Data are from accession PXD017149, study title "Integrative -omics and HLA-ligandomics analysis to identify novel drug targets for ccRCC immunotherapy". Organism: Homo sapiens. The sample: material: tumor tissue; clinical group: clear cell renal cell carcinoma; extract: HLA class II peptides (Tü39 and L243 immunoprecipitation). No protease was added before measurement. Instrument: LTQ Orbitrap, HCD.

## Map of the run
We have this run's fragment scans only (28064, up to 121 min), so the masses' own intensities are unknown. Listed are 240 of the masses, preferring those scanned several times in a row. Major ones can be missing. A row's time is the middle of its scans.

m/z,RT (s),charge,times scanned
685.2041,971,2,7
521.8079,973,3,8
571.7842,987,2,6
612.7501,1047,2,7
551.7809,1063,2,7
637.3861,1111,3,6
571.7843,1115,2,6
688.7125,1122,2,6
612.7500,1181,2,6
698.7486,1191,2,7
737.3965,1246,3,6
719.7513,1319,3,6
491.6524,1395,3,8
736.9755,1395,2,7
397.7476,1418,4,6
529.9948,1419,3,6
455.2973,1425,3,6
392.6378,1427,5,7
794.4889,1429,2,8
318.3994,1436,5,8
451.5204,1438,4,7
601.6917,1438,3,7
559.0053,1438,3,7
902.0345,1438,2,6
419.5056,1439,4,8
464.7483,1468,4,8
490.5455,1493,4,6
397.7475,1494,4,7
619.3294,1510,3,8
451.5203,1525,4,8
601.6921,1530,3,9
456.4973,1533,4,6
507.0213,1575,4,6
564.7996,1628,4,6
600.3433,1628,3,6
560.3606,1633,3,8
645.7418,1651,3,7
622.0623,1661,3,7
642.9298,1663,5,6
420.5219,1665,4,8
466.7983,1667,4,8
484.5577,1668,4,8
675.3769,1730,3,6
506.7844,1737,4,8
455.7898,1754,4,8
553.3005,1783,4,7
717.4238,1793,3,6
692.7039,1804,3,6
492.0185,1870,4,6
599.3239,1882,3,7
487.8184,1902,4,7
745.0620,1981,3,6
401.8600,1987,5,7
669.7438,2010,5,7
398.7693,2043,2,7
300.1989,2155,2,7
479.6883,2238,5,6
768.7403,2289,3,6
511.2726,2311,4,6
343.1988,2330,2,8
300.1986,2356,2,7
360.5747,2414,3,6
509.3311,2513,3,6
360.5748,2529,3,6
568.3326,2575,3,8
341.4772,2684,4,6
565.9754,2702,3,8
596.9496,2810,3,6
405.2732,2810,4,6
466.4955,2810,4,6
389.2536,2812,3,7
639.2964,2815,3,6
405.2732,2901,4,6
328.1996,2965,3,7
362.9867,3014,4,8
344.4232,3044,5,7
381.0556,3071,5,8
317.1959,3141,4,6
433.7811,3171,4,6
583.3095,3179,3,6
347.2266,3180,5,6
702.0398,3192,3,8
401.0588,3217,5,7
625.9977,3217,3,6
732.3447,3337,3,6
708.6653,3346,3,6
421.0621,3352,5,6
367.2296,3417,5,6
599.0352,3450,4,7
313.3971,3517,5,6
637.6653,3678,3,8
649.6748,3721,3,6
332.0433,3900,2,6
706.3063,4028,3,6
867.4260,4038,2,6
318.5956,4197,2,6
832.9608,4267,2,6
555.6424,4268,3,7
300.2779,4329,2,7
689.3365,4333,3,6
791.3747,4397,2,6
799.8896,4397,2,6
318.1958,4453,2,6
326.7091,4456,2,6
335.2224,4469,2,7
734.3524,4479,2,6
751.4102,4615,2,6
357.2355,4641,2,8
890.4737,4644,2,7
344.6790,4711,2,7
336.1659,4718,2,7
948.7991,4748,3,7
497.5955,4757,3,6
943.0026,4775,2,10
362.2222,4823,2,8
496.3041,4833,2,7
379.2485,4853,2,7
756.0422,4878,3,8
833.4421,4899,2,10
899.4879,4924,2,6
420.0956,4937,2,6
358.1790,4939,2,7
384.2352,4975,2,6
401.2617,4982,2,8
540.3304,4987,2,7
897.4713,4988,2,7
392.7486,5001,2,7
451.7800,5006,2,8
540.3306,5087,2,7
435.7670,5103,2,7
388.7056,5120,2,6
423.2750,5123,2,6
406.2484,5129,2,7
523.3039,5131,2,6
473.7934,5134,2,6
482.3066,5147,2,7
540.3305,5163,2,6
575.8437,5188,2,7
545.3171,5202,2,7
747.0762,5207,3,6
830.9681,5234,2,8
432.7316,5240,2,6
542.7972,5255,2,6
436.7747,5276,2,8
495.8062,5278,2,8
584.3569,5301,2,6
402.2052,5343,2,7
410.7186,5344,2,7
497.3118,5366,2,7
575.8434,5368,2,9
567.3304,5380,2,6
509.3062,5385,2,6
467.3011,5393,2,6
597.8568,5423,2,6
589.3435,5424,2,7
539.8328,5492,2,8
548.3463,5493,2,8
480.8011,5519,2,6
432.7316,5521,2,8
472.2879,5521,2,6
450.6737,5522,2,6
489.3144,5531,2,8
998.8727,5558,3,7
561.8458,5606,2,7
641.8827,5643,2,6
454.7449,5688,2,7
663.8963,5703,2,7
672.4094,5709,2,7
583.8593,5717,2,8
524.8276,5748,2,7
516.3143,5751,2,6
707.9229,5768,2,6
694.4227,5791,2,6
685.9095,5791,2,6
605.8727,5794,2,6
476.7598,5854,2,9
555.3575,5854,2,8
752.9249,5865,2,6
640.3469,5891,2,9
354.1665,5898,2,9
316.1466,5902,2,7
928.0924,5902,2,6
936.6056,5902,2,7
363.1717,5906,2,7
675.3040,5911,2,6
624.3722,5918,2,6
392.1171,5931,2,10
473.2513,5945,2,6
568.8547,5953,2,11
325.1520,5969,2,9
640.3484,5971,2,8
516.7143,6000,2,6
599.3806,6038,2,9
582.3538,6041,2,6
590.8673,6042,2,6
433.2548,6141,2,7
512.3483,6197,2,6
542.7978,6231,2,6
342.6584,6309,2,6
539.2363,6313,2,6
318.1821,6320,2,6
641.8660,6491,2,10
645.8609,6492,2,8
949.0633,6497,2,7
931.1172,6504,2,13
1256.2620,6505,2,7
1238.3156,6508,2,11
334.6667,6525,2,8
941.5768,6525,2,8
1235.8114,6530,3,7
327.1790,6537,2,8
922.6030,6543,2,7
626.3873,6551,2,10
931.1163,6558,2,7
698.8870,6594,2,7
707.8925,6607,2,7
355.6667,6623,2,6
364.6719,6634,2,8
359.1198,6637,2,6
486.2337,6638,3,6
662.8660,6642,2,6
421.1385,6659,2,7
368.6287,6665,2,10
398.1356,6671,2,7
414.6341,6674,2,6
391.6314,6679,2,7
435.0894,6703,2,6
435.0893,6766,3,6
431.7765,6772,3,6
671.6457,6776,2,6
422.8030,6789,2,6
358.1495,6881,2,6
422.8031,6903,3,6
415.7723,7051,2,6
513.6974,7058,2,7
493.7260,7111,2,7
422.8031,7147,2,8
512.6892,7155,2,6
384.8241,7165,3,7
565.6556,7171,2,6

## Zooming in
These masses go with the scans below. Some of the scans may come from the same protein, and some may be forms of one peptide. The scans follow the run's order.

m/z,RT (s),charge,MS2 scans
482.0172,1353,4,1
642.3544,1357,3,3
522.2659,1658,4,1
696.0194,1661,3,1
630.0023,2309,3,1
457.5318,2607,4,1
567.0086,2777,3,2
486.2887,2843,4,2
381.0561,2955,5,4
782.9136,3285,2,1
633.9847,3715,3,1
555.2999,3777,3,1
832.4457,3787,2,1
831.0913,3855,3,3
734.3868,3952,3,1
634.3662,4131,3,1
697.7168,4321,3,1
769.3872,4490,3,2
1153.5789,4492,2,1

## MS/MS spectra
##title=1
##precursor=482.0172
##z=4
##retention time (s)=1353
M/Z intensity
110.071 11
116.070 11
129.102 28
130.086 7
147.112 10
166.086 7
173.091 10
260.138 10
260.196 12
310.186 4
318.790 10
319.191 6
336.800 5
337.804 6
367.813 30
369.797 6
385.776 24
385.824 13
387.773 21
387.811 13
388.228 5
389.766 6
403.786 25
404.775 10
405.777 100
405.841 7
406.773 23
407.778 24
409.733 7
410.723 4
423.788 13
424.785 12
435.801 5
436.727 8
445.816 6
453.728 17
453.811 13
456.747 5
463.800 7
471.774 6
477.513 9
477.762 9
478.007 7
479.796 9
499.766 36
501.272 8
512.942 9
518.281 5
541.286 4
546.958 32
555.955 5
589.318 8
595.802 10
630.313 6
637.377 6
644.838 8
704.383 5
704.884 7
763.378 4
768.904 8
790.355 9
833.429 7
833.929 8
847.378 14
Peak identities:
y1-H2O	129.10
y2	260.20
y1	147.11
prec-H2O^4	477.51
prec-NH3^4	477.76
b15^3	512.94
y12^2	644.84
y5	589.32
b16^2 isotope	833.93
b15^2	768.90
b14^2 isotope	704.88
y1-NH3	130.09
b16^2	833.43
b6^2	319.19
b6	637.38
y4	518.28
b16^3	555.96
b14^2	704.38
b11^3	388.23
y7	763.38
b6-H2O^2	310.19
Proposed sequence: PRKPSAPKKGDSSAEELK (0.90)
Source protein: Large ribosomal subunit protein eL13 (RPL13, P26373)

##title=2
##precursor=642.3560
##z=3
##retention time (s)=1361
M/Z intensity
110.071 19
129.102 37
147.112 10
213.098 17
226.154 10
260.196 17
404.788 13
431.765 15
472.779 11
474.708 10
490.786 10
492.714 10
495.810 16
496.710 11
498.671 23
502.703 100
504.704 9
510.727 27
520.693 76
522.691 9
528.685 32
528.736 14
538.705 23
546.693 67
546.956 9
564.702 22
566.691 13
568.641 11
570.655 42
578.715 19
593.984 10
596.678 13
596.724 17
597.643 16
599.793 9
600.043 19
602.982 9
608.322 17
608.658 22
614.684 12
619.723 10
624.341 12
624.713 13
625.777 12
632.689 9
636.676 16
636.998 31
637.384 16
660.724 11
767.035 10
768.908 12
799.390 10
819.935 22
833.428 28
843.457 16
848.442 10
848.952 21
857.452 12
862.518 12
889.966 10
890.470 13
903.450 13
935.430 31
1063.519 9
Same neutral mass as scan 1, in a different charge state and at about the same time. Recurring here: scan 1's b6, b15^2, b16^2, y1 and y2.
Peak identities:
y1-H2O	129.10
y9	935.43
b16^2	833.43
y2	260.20
b6	637.38
b9^2	495.81
prec-NH3^3	636.68
b8^2	431.77
b17^2 isotope	890.47
b8	862.52
b15^2	768.91
y1	147.11
b17^2	889.97
y10	1063.52
Proposed sequence: PRKPSAPKKGDSSAEELK (0.90)
Source protein: Large ribosomal subunit protein eL13 (RPL13, P26373)

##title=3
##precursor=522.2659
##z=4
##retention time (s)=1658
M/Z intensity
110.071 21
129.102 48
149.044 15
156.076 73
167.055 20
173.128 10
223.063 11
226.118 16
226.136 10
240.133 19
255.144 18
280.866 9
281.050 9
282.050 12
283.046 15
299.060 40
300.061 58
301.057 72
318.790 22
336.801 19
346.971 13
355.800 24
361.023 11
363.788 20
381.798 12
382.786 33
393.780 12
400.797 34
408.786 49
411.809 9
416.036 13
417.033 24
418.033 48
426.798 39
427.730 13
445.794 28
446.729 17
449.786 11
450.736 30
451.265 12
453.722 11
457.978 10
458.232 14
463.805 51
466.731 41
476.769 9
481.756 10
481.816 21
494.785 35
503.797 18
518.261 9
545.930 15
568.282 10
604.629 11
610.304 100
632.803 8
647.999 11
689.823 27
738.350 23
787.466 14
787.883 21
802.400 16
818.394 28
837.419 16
Peak identities:
y16^3	610.30
y1	156.08
b15^2	818.39
y13^2	738.35
Imm-H	110.07
b3-H2O	240.13
y2	255.14
b9^2	446.73
y14^2	802.40
b15^3	545.93
y16^4 isotope	458.23
y4	451.27
y17^3	648.00
y16^4	457.98
y4^2	226.14
Proposed sequence: GSLPQKSHGRTQDENPVVH (0.90)
Source protein: Myelin basic protein (MBP, P02686)

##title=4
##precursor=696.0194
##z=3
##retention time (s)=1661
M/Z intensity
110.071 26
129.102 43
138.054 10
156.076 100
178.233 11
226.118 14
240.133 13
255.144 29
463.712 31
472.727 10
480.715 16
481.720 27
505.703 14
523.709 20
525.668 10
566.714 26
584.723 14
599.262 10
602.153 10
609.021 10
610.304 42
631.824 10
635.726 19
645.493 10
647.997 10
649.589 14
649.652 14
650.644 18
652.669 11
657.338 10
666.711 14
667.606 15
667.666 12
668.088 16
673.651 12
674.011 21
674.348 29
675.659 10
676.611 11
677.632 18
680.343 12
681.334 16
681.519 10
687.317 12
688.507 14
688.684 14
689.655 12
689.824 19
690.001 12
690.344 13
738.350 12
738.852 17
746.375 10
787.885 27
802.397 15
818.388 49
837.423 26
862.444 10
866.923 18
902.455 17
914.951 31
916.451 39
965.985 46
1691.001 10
The same neutral mass as scan 3, at another charge and at about the same time. Recurring here: that scan's b15^2, y1, y2, y13^2, y14^2, y16^3 and y17^3.
Peak identities:
y1	156.08
b15^2	818.39
b18^2	965.99
y16^3	610.30
b17^2	916.45
y16^2	914.95
y2	255.14
Imm-H	110.07
b16^2	866.92
y13^2 isotope	738.85
y14^2	802.40
b3-H2O	240.13
prec-NH3^3	690.34
y13^2	738.35
y17^3	648.00
Proposed sequence: GSLPQKSHGRTQDENPVVH (0.90)
Source protein: Myelin basic protein (MBP, P02686)

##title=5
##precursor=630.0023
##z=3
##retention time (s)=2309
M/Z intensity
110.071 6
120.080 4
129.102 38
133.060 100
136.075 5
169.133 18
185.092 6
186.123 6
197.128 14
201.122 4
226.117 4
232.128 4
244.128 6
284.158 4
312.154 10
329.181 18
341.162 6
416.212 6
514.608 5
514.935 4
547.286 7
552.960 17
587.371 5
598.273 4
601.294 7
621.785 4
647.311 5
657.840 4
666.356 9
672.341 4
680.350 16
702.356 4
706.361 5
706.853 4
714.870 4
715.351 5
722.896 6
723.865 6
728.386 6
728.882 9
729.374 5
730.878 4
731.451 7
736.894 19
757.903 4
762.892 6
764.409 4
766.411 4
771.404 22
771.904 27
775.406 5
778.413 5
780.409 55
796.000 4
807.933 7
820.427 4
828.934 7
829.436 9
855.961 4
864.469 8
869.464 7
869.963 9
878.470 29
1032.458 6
Peak identities:
y1	133.06
b13^2	780.41
b15^2	878.47
b13-H2O^2 isotope	771.90
b13-H2O^2	771.40
b12^2	736.89
internal PV-CO	169.13
y3	329.18
b11^2	680.35
internal PV	197.13
y3-NH3	312.15
b12-NH3^2 isotope	728.88
b14^2 isotope	829.44
b15-NH3^2	869.96
b15-H2O^2	869.46
b14^2	828.93
b12-NH3^2	728.39
b2	244.13
internal SP	185.09
y4	416.21
b6	775.41
b5	647.31
b14-NH3^2	820.43
internal LS	201.12
b2-H2O	226.12
internal SPV	284.16
y2	232.13
Imm-F	120.08
Proposed sequence: KDQQFKKDQNVLSPVN (0.99)
Source protein: SLIT-ROBO Rho GTPase-activating protein 2 (SRGAP2, O75044) (or a close relative)

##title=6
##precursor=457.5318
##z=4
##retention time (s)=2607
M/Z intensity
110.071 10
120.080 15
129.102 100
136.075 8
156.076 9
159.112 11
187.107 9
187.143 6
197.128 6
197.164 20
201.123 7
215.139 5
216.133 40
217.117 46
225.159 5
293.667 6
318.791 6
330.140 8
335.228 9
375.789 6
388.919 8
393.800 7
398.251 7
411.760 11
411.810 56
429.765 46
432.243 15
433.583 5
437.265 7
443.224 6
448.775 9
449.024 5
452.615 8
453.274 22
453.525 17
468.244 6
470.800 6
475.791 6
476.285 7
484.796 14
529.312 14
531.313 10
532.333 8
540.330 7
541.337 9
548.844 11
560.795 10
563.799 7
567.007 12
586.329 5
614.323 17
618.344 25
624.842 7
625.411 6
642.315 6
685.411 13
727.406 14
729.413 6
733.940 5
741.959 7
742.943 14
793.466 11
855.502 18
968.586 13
Peak identities:
y2	217.12
y6	618.34
prec-NH3^4	453.27
prec-NH3^4 isotope	453.53
y4	432.24
y14^3	529.31
y13^2	742.94
b8^2	484.80
b8	968.59
y15^3	567.01
b7-H2O^2	411.76
y14^2	793.47
b9^2	548.84
y5	531.31
y12^3	452.62
b8-NH3^2	476.29
b9-NH3^2	540.33
b8-H2O^2	475.79
b2-NH3	225.16
y13-H2O^2	733.94
Proposed sequence: KITELRVQKLSVSKPT (0.99)
Source protein: V-set and immunoglobulin domain-containing protein 4 (VSIG4, Q9Y279)

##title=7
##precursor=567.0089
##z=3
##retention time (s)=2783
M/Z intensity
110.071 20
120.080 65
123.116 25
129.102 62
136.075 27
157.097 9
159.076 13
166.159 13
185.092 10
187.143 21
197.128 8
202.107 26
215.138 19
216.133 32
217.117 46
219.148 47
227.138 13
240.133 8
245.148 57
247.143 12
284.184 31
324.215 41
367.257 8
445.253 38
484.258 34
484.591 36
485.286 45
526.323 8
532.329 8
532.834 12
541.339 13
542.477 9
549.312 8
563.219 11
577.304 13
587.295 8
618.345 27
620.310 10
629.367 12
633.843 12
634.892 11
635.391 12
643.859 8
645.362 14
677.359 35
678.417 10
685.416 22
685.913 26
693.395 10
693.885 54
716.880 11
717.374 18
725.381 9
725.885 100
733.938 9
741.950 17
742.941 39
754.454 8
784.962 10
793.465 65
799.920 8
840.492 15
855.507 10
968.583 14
Against scan 6, the neutral mass is about 128.09 Da lighter. Shared peaks include that scan's y2, y6, y13^2 and y14^2. Shifted by that mass: that scan's b8 to 840.49 (b7 here).
Peak identities:
y14^2	793.47
y2	217.12
y9-H2O^2	485.29
y13^2	742.94
y6	618.35
a2	187.14
b2	215.14
b13^2	741.95
b7	840.49
b8	968.58
b9^2	541.34
y12^2	678.42
y13-H2O^2	733.94
b9-H2O^2	532.33
b2-H2O	197.13
Proposed sequence: ITELRVQKLSVSKPT (0.99)
Source protein: V-set and immunoglobulin domain-containing protein 4 (VSIG4, Q9Y279)

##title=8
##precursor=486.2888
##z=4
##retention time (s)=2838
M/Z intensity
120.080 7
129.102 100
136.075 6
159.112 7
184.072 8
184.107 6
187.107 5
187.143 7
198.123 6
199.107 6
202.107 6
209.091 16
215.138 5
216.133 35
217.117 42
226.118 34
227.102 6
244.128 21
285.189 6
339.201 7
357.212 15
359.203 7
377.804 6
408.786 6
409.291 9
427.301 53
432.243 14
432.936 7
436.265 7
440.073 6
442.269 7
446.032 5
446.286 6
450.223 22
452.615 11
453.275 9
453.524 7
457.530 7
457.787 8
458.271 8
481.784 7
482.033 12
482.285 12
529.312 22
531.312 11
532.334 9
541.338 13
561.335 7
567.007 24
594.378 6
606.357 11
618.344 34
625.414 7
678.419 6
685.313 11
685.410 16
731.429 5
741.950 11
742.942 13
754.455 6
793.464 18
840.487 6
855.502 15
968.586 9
Against scan 6, this peptide measures about 115.03 Da heavier. Recurring here: that scan's y4, y5, y6, y12^3, y13^2, y14^2, y14^3 and y15^3. Moved by the same mass, divided by the ion's charge: that scan's b9^2 to 606.36 (b10^2 here).
Peak identities:
y2	217.12
a2	216.13
b2-H2O	226.12
y6	618.34
y15^3	567.01
y14^3	529.31
b2	244.13
y14^2	793.46
b3	357.21
y4	432.24
y13^2	742.94
prec-NH3^4 isotope	482.29
prec-NH3^4	482.03
b10^2	606.36
y12^3	452.62
y5	531.31
b3-H2O	339.20
y16^4	457.53
b11^3	442.27
internal IT-CO	187.14
prec-H2O^4	481.78
internal SV-CO	159.11
y12^2	678.42
b2-NH3	227.10
y2-H2O	199.11
y7	731.43
internal IT	215.14
internal SV	187.11
Proposed sequence: DKITELRVQKLSVSKPT (0.99)
Source protein: V-set and immunoglobulin domain-containing protein 4 (VSIG4, Q9Y279)

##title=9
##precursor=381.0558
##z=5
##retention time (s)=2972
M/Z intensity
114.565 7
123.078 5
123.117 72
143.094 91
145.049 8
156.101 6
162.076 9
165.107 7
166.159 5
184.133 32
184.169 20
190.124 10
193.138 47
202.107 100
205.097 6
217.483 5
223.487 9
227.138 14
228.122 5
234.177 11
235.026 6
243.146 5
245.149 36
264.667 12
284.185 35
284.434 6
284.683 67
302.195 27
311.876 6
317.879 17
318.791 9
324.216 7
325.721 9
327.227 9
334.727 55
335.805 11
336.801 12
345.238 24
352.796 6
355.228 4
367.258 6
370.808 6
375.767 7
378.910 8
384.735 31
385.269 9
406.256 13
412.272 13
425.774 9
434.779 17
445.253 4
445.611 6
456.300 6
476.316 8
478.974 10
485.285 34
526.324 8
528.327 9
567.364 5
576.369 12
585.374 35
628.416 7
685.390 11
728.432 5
Peak identities: none made
Proposed sequence: no peptide assigned

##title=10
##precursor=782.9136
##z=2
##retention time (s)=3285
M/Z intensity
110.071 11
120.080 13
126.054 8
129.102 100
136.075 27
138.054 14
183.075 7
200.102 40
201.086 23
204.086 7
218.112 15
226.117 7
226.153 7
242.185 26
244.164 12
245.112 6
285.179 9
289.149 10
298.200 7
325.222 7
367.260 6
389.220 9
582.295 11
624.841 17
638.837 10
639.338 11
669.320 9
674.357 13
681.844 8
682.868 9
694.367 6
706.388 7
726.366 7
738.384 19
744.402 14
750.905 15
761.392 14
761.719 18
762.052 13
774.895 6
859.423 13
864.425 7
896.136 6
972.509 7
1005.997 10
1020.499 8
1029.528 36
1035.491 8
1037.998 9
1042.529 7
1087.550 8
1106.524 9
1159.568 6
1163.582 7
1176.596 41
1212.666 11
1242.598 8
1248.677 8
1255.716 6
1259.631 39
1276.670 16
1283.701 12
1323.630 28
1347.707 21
Peak identities:
y11	1176.60
y2-H2O	200.10
b11-NH3	1259.63
y10	1029.53
y12	1323.63
b2	242.19
y2-NH3	201.09
b12	1347.71
b13^2	738.38
b11	1276.67
y2	218.11
prec-CH4SO^2	750.91
y7	744.40
y8	859.42
b12^2	674.36
Imm-F	120.08
b12-CH4SO	1283.70
b11^2 isotope	639.34
b11-CH4SO	1212.67
b10^2	582.30
b11^2	638.84
y3	289.15
b3	389.22
a11	1248.68
y13^2	726.37
y9	972.51
b6	706.39
b3-CH4SO	325.22
b10	1163.58
y11-NH3	1159.57
y13-CH4SO^2	694.37
Proposed sequence: LKM(ox)FGIDRDAIAQA (0.99)
Source protein: Transketolase (TKT, P29401)

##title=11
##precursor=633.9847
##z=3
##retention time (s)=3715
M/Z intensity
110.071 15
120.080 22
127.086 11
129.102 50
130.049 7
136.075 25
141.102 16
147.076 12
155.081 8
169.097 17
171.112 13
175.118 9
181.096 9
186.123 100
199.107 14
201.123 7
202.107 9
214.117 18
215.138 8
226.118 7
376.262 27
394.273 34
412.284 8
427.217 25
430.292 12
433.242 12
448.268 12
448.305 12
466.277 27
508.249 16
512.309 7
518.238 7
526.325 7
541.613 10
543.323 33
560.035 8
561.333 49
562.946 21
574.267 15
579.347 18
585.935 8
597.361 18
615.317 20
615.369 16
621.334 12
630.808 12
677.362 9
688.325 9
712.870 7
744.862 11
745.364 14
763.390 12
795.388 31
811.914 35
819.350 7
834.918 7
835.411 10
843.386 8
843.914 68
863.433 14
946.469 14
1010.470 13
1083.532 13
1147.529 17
Peak identities:
a2	186.12
y14^2	843.91
y14-CH4SO^2	811.91
y13^2	795.39
internal PTID	427.22
Imm-F	120.08
y14^3	562.95
b2	214.12
y9	1147.53
y4	508.25
Imm-H	110.07
y9^2	574.27
y8-CH4SO	946.47
y12^2 isotope	745.36
y7	863.43
y9-CH4SO	1083.53
y8	1010.47
y5	621.33
y10^2	630.81
y13-CH4SO^2	763.39
y12^2	744.86
y11^2	688.33
y1	175.12
internal PTIDIH	677.36
y3^2	226.12
Proposed sequence: NVPTIDIHM(ox)NQIGFER (0.99)
Source protein: Procollagen-lysine,2-oxoglutarate 5-dioxygenase 1 (PLOD1, Q02809)

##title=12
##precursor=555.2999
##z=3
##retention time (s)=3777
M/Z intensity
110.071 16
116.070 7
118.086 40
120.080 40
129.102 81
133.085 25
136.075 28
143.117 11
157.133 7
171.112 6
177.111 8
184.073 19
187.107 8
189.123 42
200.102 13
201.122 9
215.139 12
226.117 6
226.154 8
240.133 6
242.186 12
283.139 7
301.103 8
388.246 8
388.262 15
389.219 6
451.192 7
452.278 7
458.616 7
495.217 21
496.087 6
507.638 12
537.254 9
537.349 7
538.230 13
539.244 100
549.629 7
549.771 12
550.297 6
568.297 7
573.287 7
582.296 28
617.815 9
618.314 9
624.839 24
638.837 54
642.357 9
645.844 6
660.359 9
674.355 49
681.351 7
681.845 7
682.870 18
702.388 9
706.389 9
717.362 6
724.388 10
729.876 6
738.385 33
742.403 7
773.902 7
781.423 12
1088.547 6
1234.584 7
Against scan 10, the neutral mass is about 99.07 Da heavier. Shared peaks include scan 10's b2, b3, b6, b10^2, b11^2, b12^2 and b13^2.
Peak identities:
b11^2	638.84
b12^2	674.36
y2	189.12
y1	118.09
Imm-F	120.08
b13^2	738.39
b10^2	582.30
b2	242.19
b6	706.39
b14^2	773.90
b10-H2O^2	573.29
b13-NH3^2	729.88
y2-H2O	171.11
b3	389.22
Proposed sequence: LKM(ox)FGIDRDAIAQAV (0.99)
Source protein: Transketolase (TKT, P29401)

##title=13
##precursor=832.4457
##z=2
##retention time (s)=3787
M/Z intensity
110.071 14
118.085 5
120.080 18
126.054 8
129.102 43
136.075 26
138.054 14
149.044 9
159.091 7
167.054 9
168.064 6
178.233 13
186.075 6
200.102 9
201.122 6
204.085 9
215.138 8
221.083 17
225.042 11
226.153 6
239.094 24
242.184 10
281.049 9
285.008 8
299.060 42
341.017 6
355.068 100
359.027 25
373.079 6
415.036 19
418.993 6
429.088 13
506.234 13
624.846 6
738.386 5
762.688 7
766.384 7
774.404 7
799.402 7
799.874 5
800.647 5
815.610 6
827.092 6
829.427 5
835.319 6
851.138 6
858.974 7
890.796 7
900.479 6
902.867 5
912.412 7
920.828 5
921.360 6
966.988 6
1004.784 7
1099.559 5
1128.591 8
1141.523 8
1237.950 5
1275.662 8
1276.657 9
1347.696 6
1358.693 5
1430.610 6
The same neutral mass as scan 12, at another charge and at about the same time. Recurring here: scan 12's b2, b13^2 and y1.
Peak identities:
Imm-F	120.08
b2	242.18
b11	1276.66
y11	1128.59
y12	1275.66
b12	1347.70
y1	118.09
b13^2	738.39
y13-CH4SO	1358.69
Proposed sequence: LKM(ox)FGIDRDAIAQAV (0.90)
Source protein: Transketolase (TKT, P29401)

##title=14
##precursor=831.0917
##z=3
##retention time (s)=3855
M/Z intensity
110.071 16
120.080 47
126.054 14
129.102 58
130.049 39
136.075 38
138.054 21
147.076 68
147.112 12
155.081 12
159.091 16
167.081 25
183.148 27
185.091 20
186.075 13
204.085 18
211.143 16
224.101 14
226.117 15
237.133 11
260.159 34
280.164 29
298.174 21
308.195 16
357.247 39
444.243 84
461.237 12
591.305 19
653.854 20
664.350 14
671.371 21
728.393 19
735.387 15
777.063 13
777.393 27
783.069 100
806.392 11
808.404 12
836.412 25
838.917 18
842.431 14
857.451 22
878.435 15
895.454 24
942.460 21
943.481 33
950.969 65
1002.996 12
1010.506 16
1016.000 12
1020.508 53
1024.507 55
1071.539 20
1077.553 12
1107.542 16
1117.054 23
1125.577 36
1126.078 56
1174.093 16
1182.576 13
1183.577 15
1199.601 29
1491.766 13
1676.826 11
Peak identities:
y19^3	783.07
y1-H2O	129.10
y18^2 isotope	1126.08
y16^2	1020.51
y3	357.25
Imm-Y	136.08
y18^2	1125.58
y8	943.48
internal PIS-H2O	280.16
y10	1199.60
y14^2	895.45
y18-NH3^2	1117.05
internal PPISYI	671.37
internal PIS	298.17
y9	1071.54
y6	728.39
y13^2	838.92
Imm-W	159.09
internal PPI	308.20
y19^2	1174.09
y10-NH3 isotope	1183.58
y11^2	664.35
y7	842.43
b3-H2O	224.10
y10-NH3	1182.58
y1	147.11
internal PISY	461.24
y13	1676.83
Proposed sequence: GSPPISYIWYKQQTNNQEPIK (0.99)
Source protein: V-set and immunoglobulin domain-containing protein 4 (VSIG4, Q9Y279)

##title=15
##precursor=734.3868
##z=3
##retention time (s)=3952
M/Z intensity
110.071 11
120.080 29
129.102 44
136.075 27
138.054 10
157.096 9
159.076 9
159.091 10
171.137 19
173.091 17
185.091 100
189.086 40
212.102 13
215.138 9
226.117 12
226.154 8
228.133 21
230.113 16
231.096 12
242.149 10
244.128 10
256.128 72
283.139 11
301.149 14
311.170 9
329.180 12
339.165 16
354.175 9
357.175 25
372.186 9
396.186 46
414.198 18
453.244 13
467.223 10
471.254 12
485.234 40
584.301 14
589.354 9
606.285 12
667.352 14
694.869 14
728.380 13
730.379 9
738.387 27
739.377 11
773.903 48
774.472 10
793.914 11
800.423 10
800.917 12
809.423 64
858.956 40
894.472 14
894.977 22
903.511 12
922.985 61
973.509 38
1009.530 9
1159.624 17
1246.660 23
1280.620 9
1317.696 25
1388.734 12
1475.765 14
Peak identities:
b2	185.09
b3	256.13
y17^2	809.42
y20^2	922.99
y16^2	773.90
b5-H2O	396.19
y18^2	858.96
b6	485.23
y21^2	973.51
y15^2	738.39
b4	357.18
y13	1317.70
y12	1246.66
y19^2 isotope	894.98
a3	228.13
b5	414.20
y11	1159.62
internal AT	173.09
internal ATG	230.11
b4-H2O	339.17
y15	1475.77
y19^2	894.47
y14^2	694.87
b7	584.30
internal AATG	301.15
prec-H2O^3	728.38
internal ATG-H2O	212.10
y14	1388.73
internal AAT-H2O	226.12
y17-H2O^2 isotope	800.92
y8	903.51
a4	329.18
internal AVA	242.15
internal AAT	244.13
b6-H2O	467.22
y17-H2O^2	800.42
y7	774.47
y5	589.35
internal IT	215.14
internal TG	159.08
b16-H2O	1280.62
a2	157.10
Proposed sequence: (ac)-AAATGAVAASAASGQAEGKKITDL (0.99)
Source protein: SAFB-like transcription modulator (SLTM, Q9NWH9)

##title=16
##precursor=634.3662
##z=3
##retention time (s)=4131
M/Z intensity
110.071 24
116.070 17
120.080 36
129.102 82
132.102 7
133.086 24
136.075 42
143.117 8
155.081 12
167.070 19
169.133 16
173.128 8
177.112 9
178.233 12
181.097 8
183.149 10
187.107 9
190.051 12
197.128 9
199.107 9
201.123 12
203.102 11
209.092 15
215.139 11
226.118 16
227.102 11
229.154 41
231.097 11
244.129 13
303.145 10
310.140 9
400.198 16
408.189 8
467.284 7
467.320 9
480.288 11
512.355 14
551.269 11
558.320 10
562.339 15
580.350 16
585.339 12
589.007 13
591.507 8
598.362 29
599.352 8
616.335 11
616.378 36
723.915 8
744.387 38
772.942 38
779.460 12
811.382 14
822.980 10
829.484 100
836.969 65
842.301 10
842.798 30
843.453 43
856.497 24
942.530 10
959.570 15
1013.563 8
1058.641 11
Peak identities:
y14^2	829.48
b14^2	836.97
y7	843.45
Imm-Y	136.08
y2	229.15
y13^2	772.94
y6	744.39
b2-H2O	226.12
b8	959.57
b2	244.13
b2-NH3	227.10
b8^2	480.29
b9	1058.64
y8	942.53
y9	1013.56
y1	132.10
Proposed sequence: DKLVRLYAVVTREEPI (0.99)
Source protein: Tyrosine-protein kinase Lyn (LYN, P07948)

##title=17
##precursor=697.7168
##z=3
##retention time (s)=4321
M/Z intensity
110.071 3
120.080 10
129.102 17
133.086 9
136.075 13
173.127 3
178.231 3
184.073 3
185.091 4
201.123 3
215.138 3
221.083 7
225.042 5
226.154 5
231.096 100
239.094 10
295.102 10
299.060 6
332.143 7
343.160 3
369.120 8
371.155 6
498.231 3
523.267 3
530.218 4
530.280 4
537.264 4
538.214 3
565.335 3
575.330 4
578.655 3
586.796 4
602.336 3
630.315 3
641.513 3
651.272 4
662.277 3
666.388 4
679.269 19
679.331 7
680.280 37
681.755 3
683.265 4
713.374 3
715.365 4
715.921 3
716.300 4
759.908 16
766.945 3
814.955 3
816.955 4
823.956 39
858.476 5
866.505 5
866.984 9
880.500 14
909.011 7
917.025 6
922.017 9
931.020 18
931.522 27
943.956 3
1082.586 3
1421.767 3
Peak identities:
y2	231.10
b15^2	823.96
b17^2 isotope	931.52
b17^2	931.02
b16^2	880.50
b17-H2O^2	922.02
y3	332.14
b2	226.15
b12^2	666.39
b13^2	715.92
b5	565.34
b15-H2O^2	814.96
Proposed sequence: KPPLEPRLGELTVTDITPD (0.90)
Source protein: Tenascin-X (TNXB, P22105)

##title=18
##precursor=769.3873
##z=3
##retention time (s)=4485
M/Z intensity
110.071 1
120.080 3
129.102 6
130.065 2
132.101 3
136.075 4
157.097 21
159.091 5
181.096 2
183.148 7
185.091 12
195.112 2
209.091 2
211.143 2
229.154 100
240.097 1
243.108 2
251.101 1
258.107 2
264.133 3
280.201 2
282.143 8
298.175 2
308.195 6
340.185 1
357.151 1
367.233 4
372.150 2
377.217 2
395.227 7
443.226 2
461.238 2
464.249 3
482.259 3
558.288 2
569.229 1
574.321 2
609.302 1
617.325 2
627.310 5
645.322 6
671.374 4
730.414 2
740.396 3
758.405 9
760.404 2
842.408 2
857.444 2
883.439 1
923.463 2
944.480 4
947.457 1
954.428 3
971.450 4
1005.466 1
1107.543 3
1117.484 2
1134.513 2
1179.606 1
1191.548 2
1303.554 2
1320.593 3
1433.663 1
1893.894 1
Peak identities:
y2	229.15
a2	157.10
b2	185.09
b7	758.41
b3	282.14
b4	395.23
b6	645.32
internal PPI	308.20
b6-H2O	627.31
Imm-W	159.09
internal PPISYI	671.37
Imm-Y	136.08
a4	367.23
b8	944.48
b5-H2O	464.25
b9	1107.54
b5	482.26
b7-H2O	740.40
y1	132.10
b3-H2O	264.13
b4-H2O	377.22
internal PPISY	558.29
internal PIS	298.18
internal PISY	461.24
y2-H2O	211.14
a7	730.41
internal PISYI	574.32
internal QE	258.11
a6	617.33
internal PISYIW	760.40
internal NQE	372.15
internal NQ	243.11
internal PP	195.11
y15-H2O	1893.89
internal NNQ	357.15
y3-H2O	340.19
internal QE-H2O	240.10
y15-H2O^2	947.46
internal SY	251.10
Proposed sequence: SPPISYIWYKQQTNNQEPI (0.99)
Source protein: V-set and immunoglobulin domain-containing protein 4 (VSIG4, Q9Y279)

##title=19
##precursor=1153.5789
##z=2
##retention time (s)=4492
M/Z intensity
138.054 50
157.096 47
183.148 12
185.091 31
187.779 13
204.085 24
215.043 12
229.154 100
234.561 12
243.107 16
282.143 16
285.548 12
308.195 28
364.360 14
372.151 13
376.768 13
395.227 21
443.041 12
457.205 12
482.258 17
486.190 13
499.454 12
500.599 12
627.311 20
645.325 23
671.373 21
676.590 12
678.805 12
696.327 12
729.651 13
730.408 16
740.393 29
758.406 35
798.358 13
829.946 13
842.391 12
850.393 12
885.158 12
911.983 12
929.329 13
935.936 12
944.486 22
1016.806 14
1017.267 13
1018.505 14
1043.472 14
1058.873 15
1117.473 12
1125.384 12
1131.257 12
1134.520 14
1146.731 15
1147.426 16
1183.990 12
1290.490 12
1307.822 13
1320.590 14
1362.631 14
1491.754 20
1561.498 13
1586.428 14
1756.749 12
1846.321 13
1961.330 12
The same neutral mass as scan 18, at another charge and at about the same time. Recurring here: scan 18's b2, b3, b4, b5, b6, b7, b8 and y2.
Peak identities:
y2	229.15
a2	157.10
b7	758.41
b2	185.09
b7-H2O	740.39
internal PPI	308.20
b6	645.33
b8	944.49
b4	395.23
internal PPISYI	671.37
b12	1491.75
b6-H2O	627.31
b5	482.26
a7	730.41
b3	282.14
internal NQE	372.15
internal NNQE	486.19
y7-NH3	798.36
y6-H2O	696.33
Proposed sequence: SPPISYIWYKQQTNNQEPI (0.99)
Source protein: V-set and immunoglobulin domain-containing protein 4 (VSIG4, Q9Y279)

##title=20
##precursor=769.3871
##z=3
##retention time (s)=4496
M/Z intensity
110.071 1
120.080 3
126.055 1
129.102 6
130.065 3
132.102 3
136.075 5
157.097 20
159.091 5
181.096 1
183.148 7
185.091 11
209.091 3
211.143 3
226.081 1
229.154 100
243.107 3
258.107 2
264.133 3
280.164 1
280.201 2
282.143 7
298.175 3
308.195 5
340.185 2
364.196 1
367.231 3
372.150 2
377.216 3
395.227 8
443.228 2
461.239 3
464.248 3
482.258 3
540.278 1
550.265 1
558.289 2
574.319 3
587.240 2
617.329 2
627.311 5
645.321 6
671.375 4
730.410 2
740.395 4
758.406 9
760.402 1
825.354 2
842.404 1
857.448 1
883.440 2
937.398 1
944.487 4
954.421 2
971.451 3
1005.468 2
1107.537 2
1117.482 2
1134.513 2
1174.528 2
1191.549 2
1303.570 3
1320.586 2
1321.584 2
Same precursor as scan 18 and at about the same time. Shared peaks include scan 18's b4, b5, b6, b7, b8, b9, y1 and y2.
Peak identities:
y2	229.15
a2	157.10
b2	185.09
b7	758.41
b4	395.23
b3	282.14
b6	645.32
b6-H2O	627.31
Imm-Y	136.08
internal PPI	308.20
Imm-W	159.09
b8	944.49
b7-H2O	740.40
internal PPISYI	671.38
internal PIS	298.18
b5	482.26
a4	367.23
b5-H2O	464.25
y1	132.10
y2-H2O	211.14
internal NQ	243.11
b3-H2O	264.13
b4-H2O	377.22
internal PISYI	574.32
internal PISY	461.24
internal QE	258.11
a7	730.41
b9	1107.54
internal PPISY	558.29
internal NQE	372.15
y3-H2O	340.19
a6	617.33
internal PIS-H2O	280.16
internal SYIW	550.27
internal PISYIW	760.40
Proposed sequence: SPPISYIWYKQQTNNQEPI (0.99)
Source protein: V-set and immunoglobulin domain-containing protein 4 (VSIG4, Q9Y279)

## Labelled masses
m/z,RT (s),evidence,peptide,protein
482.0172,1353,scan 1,PRKPSAPKKGDSSAEELK,RPL13
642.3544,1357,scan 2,PRKPSAPKKGDSSAEELK,RPL13
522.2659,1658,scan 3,GSLPQKSHGRTQDENPVVH,MBP
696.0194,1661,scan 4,GSLPQKSHGRTQDENPVVH,MBP
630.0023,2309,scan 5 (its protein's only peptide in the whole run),KDQQFKKDQNVLSPVN,SRGAP2 (or a close relative) (rests on one peptide)
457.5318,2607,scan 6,KITELRVQKLSVSKPT,VSIG4
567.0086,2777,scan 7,ITELRVQKLSVSKPT,VSIG4
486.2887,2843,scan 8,DKITELRVQKLSVSKPT,VSIG4
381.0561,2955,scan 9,unknown,-
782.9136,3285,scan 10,LKM(ox)FGIDRDAIAQA,TKT
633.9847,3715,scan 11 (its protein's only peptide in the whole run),NVPTIDIHM(ox)NQIGFER,PLOD1 (rests on one peptide)
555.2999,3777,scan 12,LKM(ox)FGIDRDAIAQAV,TKT
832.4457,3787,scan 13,LKM(ox)FGIDRDAIAQAV,TKT
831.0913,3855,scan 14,GSPPISYIWYKQQTNNQEPIK,VSIG4
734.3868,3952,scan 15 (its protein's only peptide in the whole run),(ac)-AAATGAVAASAASGQAEGKKITDL,SLTM (rests on one peptide)
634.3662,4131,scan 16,DKLVRLYAVVTREEPI,LYN
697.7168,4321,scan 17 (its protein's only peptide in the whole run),KPPLEPRLGELTVTDITPD,TNXB (rests on one peptide)
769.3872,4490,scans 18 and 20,SPPISYIWYKQQTNNQEPI,VSIG4
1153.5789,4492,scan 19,SPPISYIWYKQQTNNQEPI,VSIG4

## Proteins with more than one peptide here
- Scans 6, 7, 8, 14, 18, 19 and 20: 5 peptides of V-set and immunoglobulin domain-containing protein 4 (VSIG4, Q9Y279). These scans cover residues 128-144 and 169-189 of its 399 residues.
- Scans 10, 12 and 13: 2 peptides of Transketolase (TKT, P29401). These scans cover residues 602-616 of its 623 residues.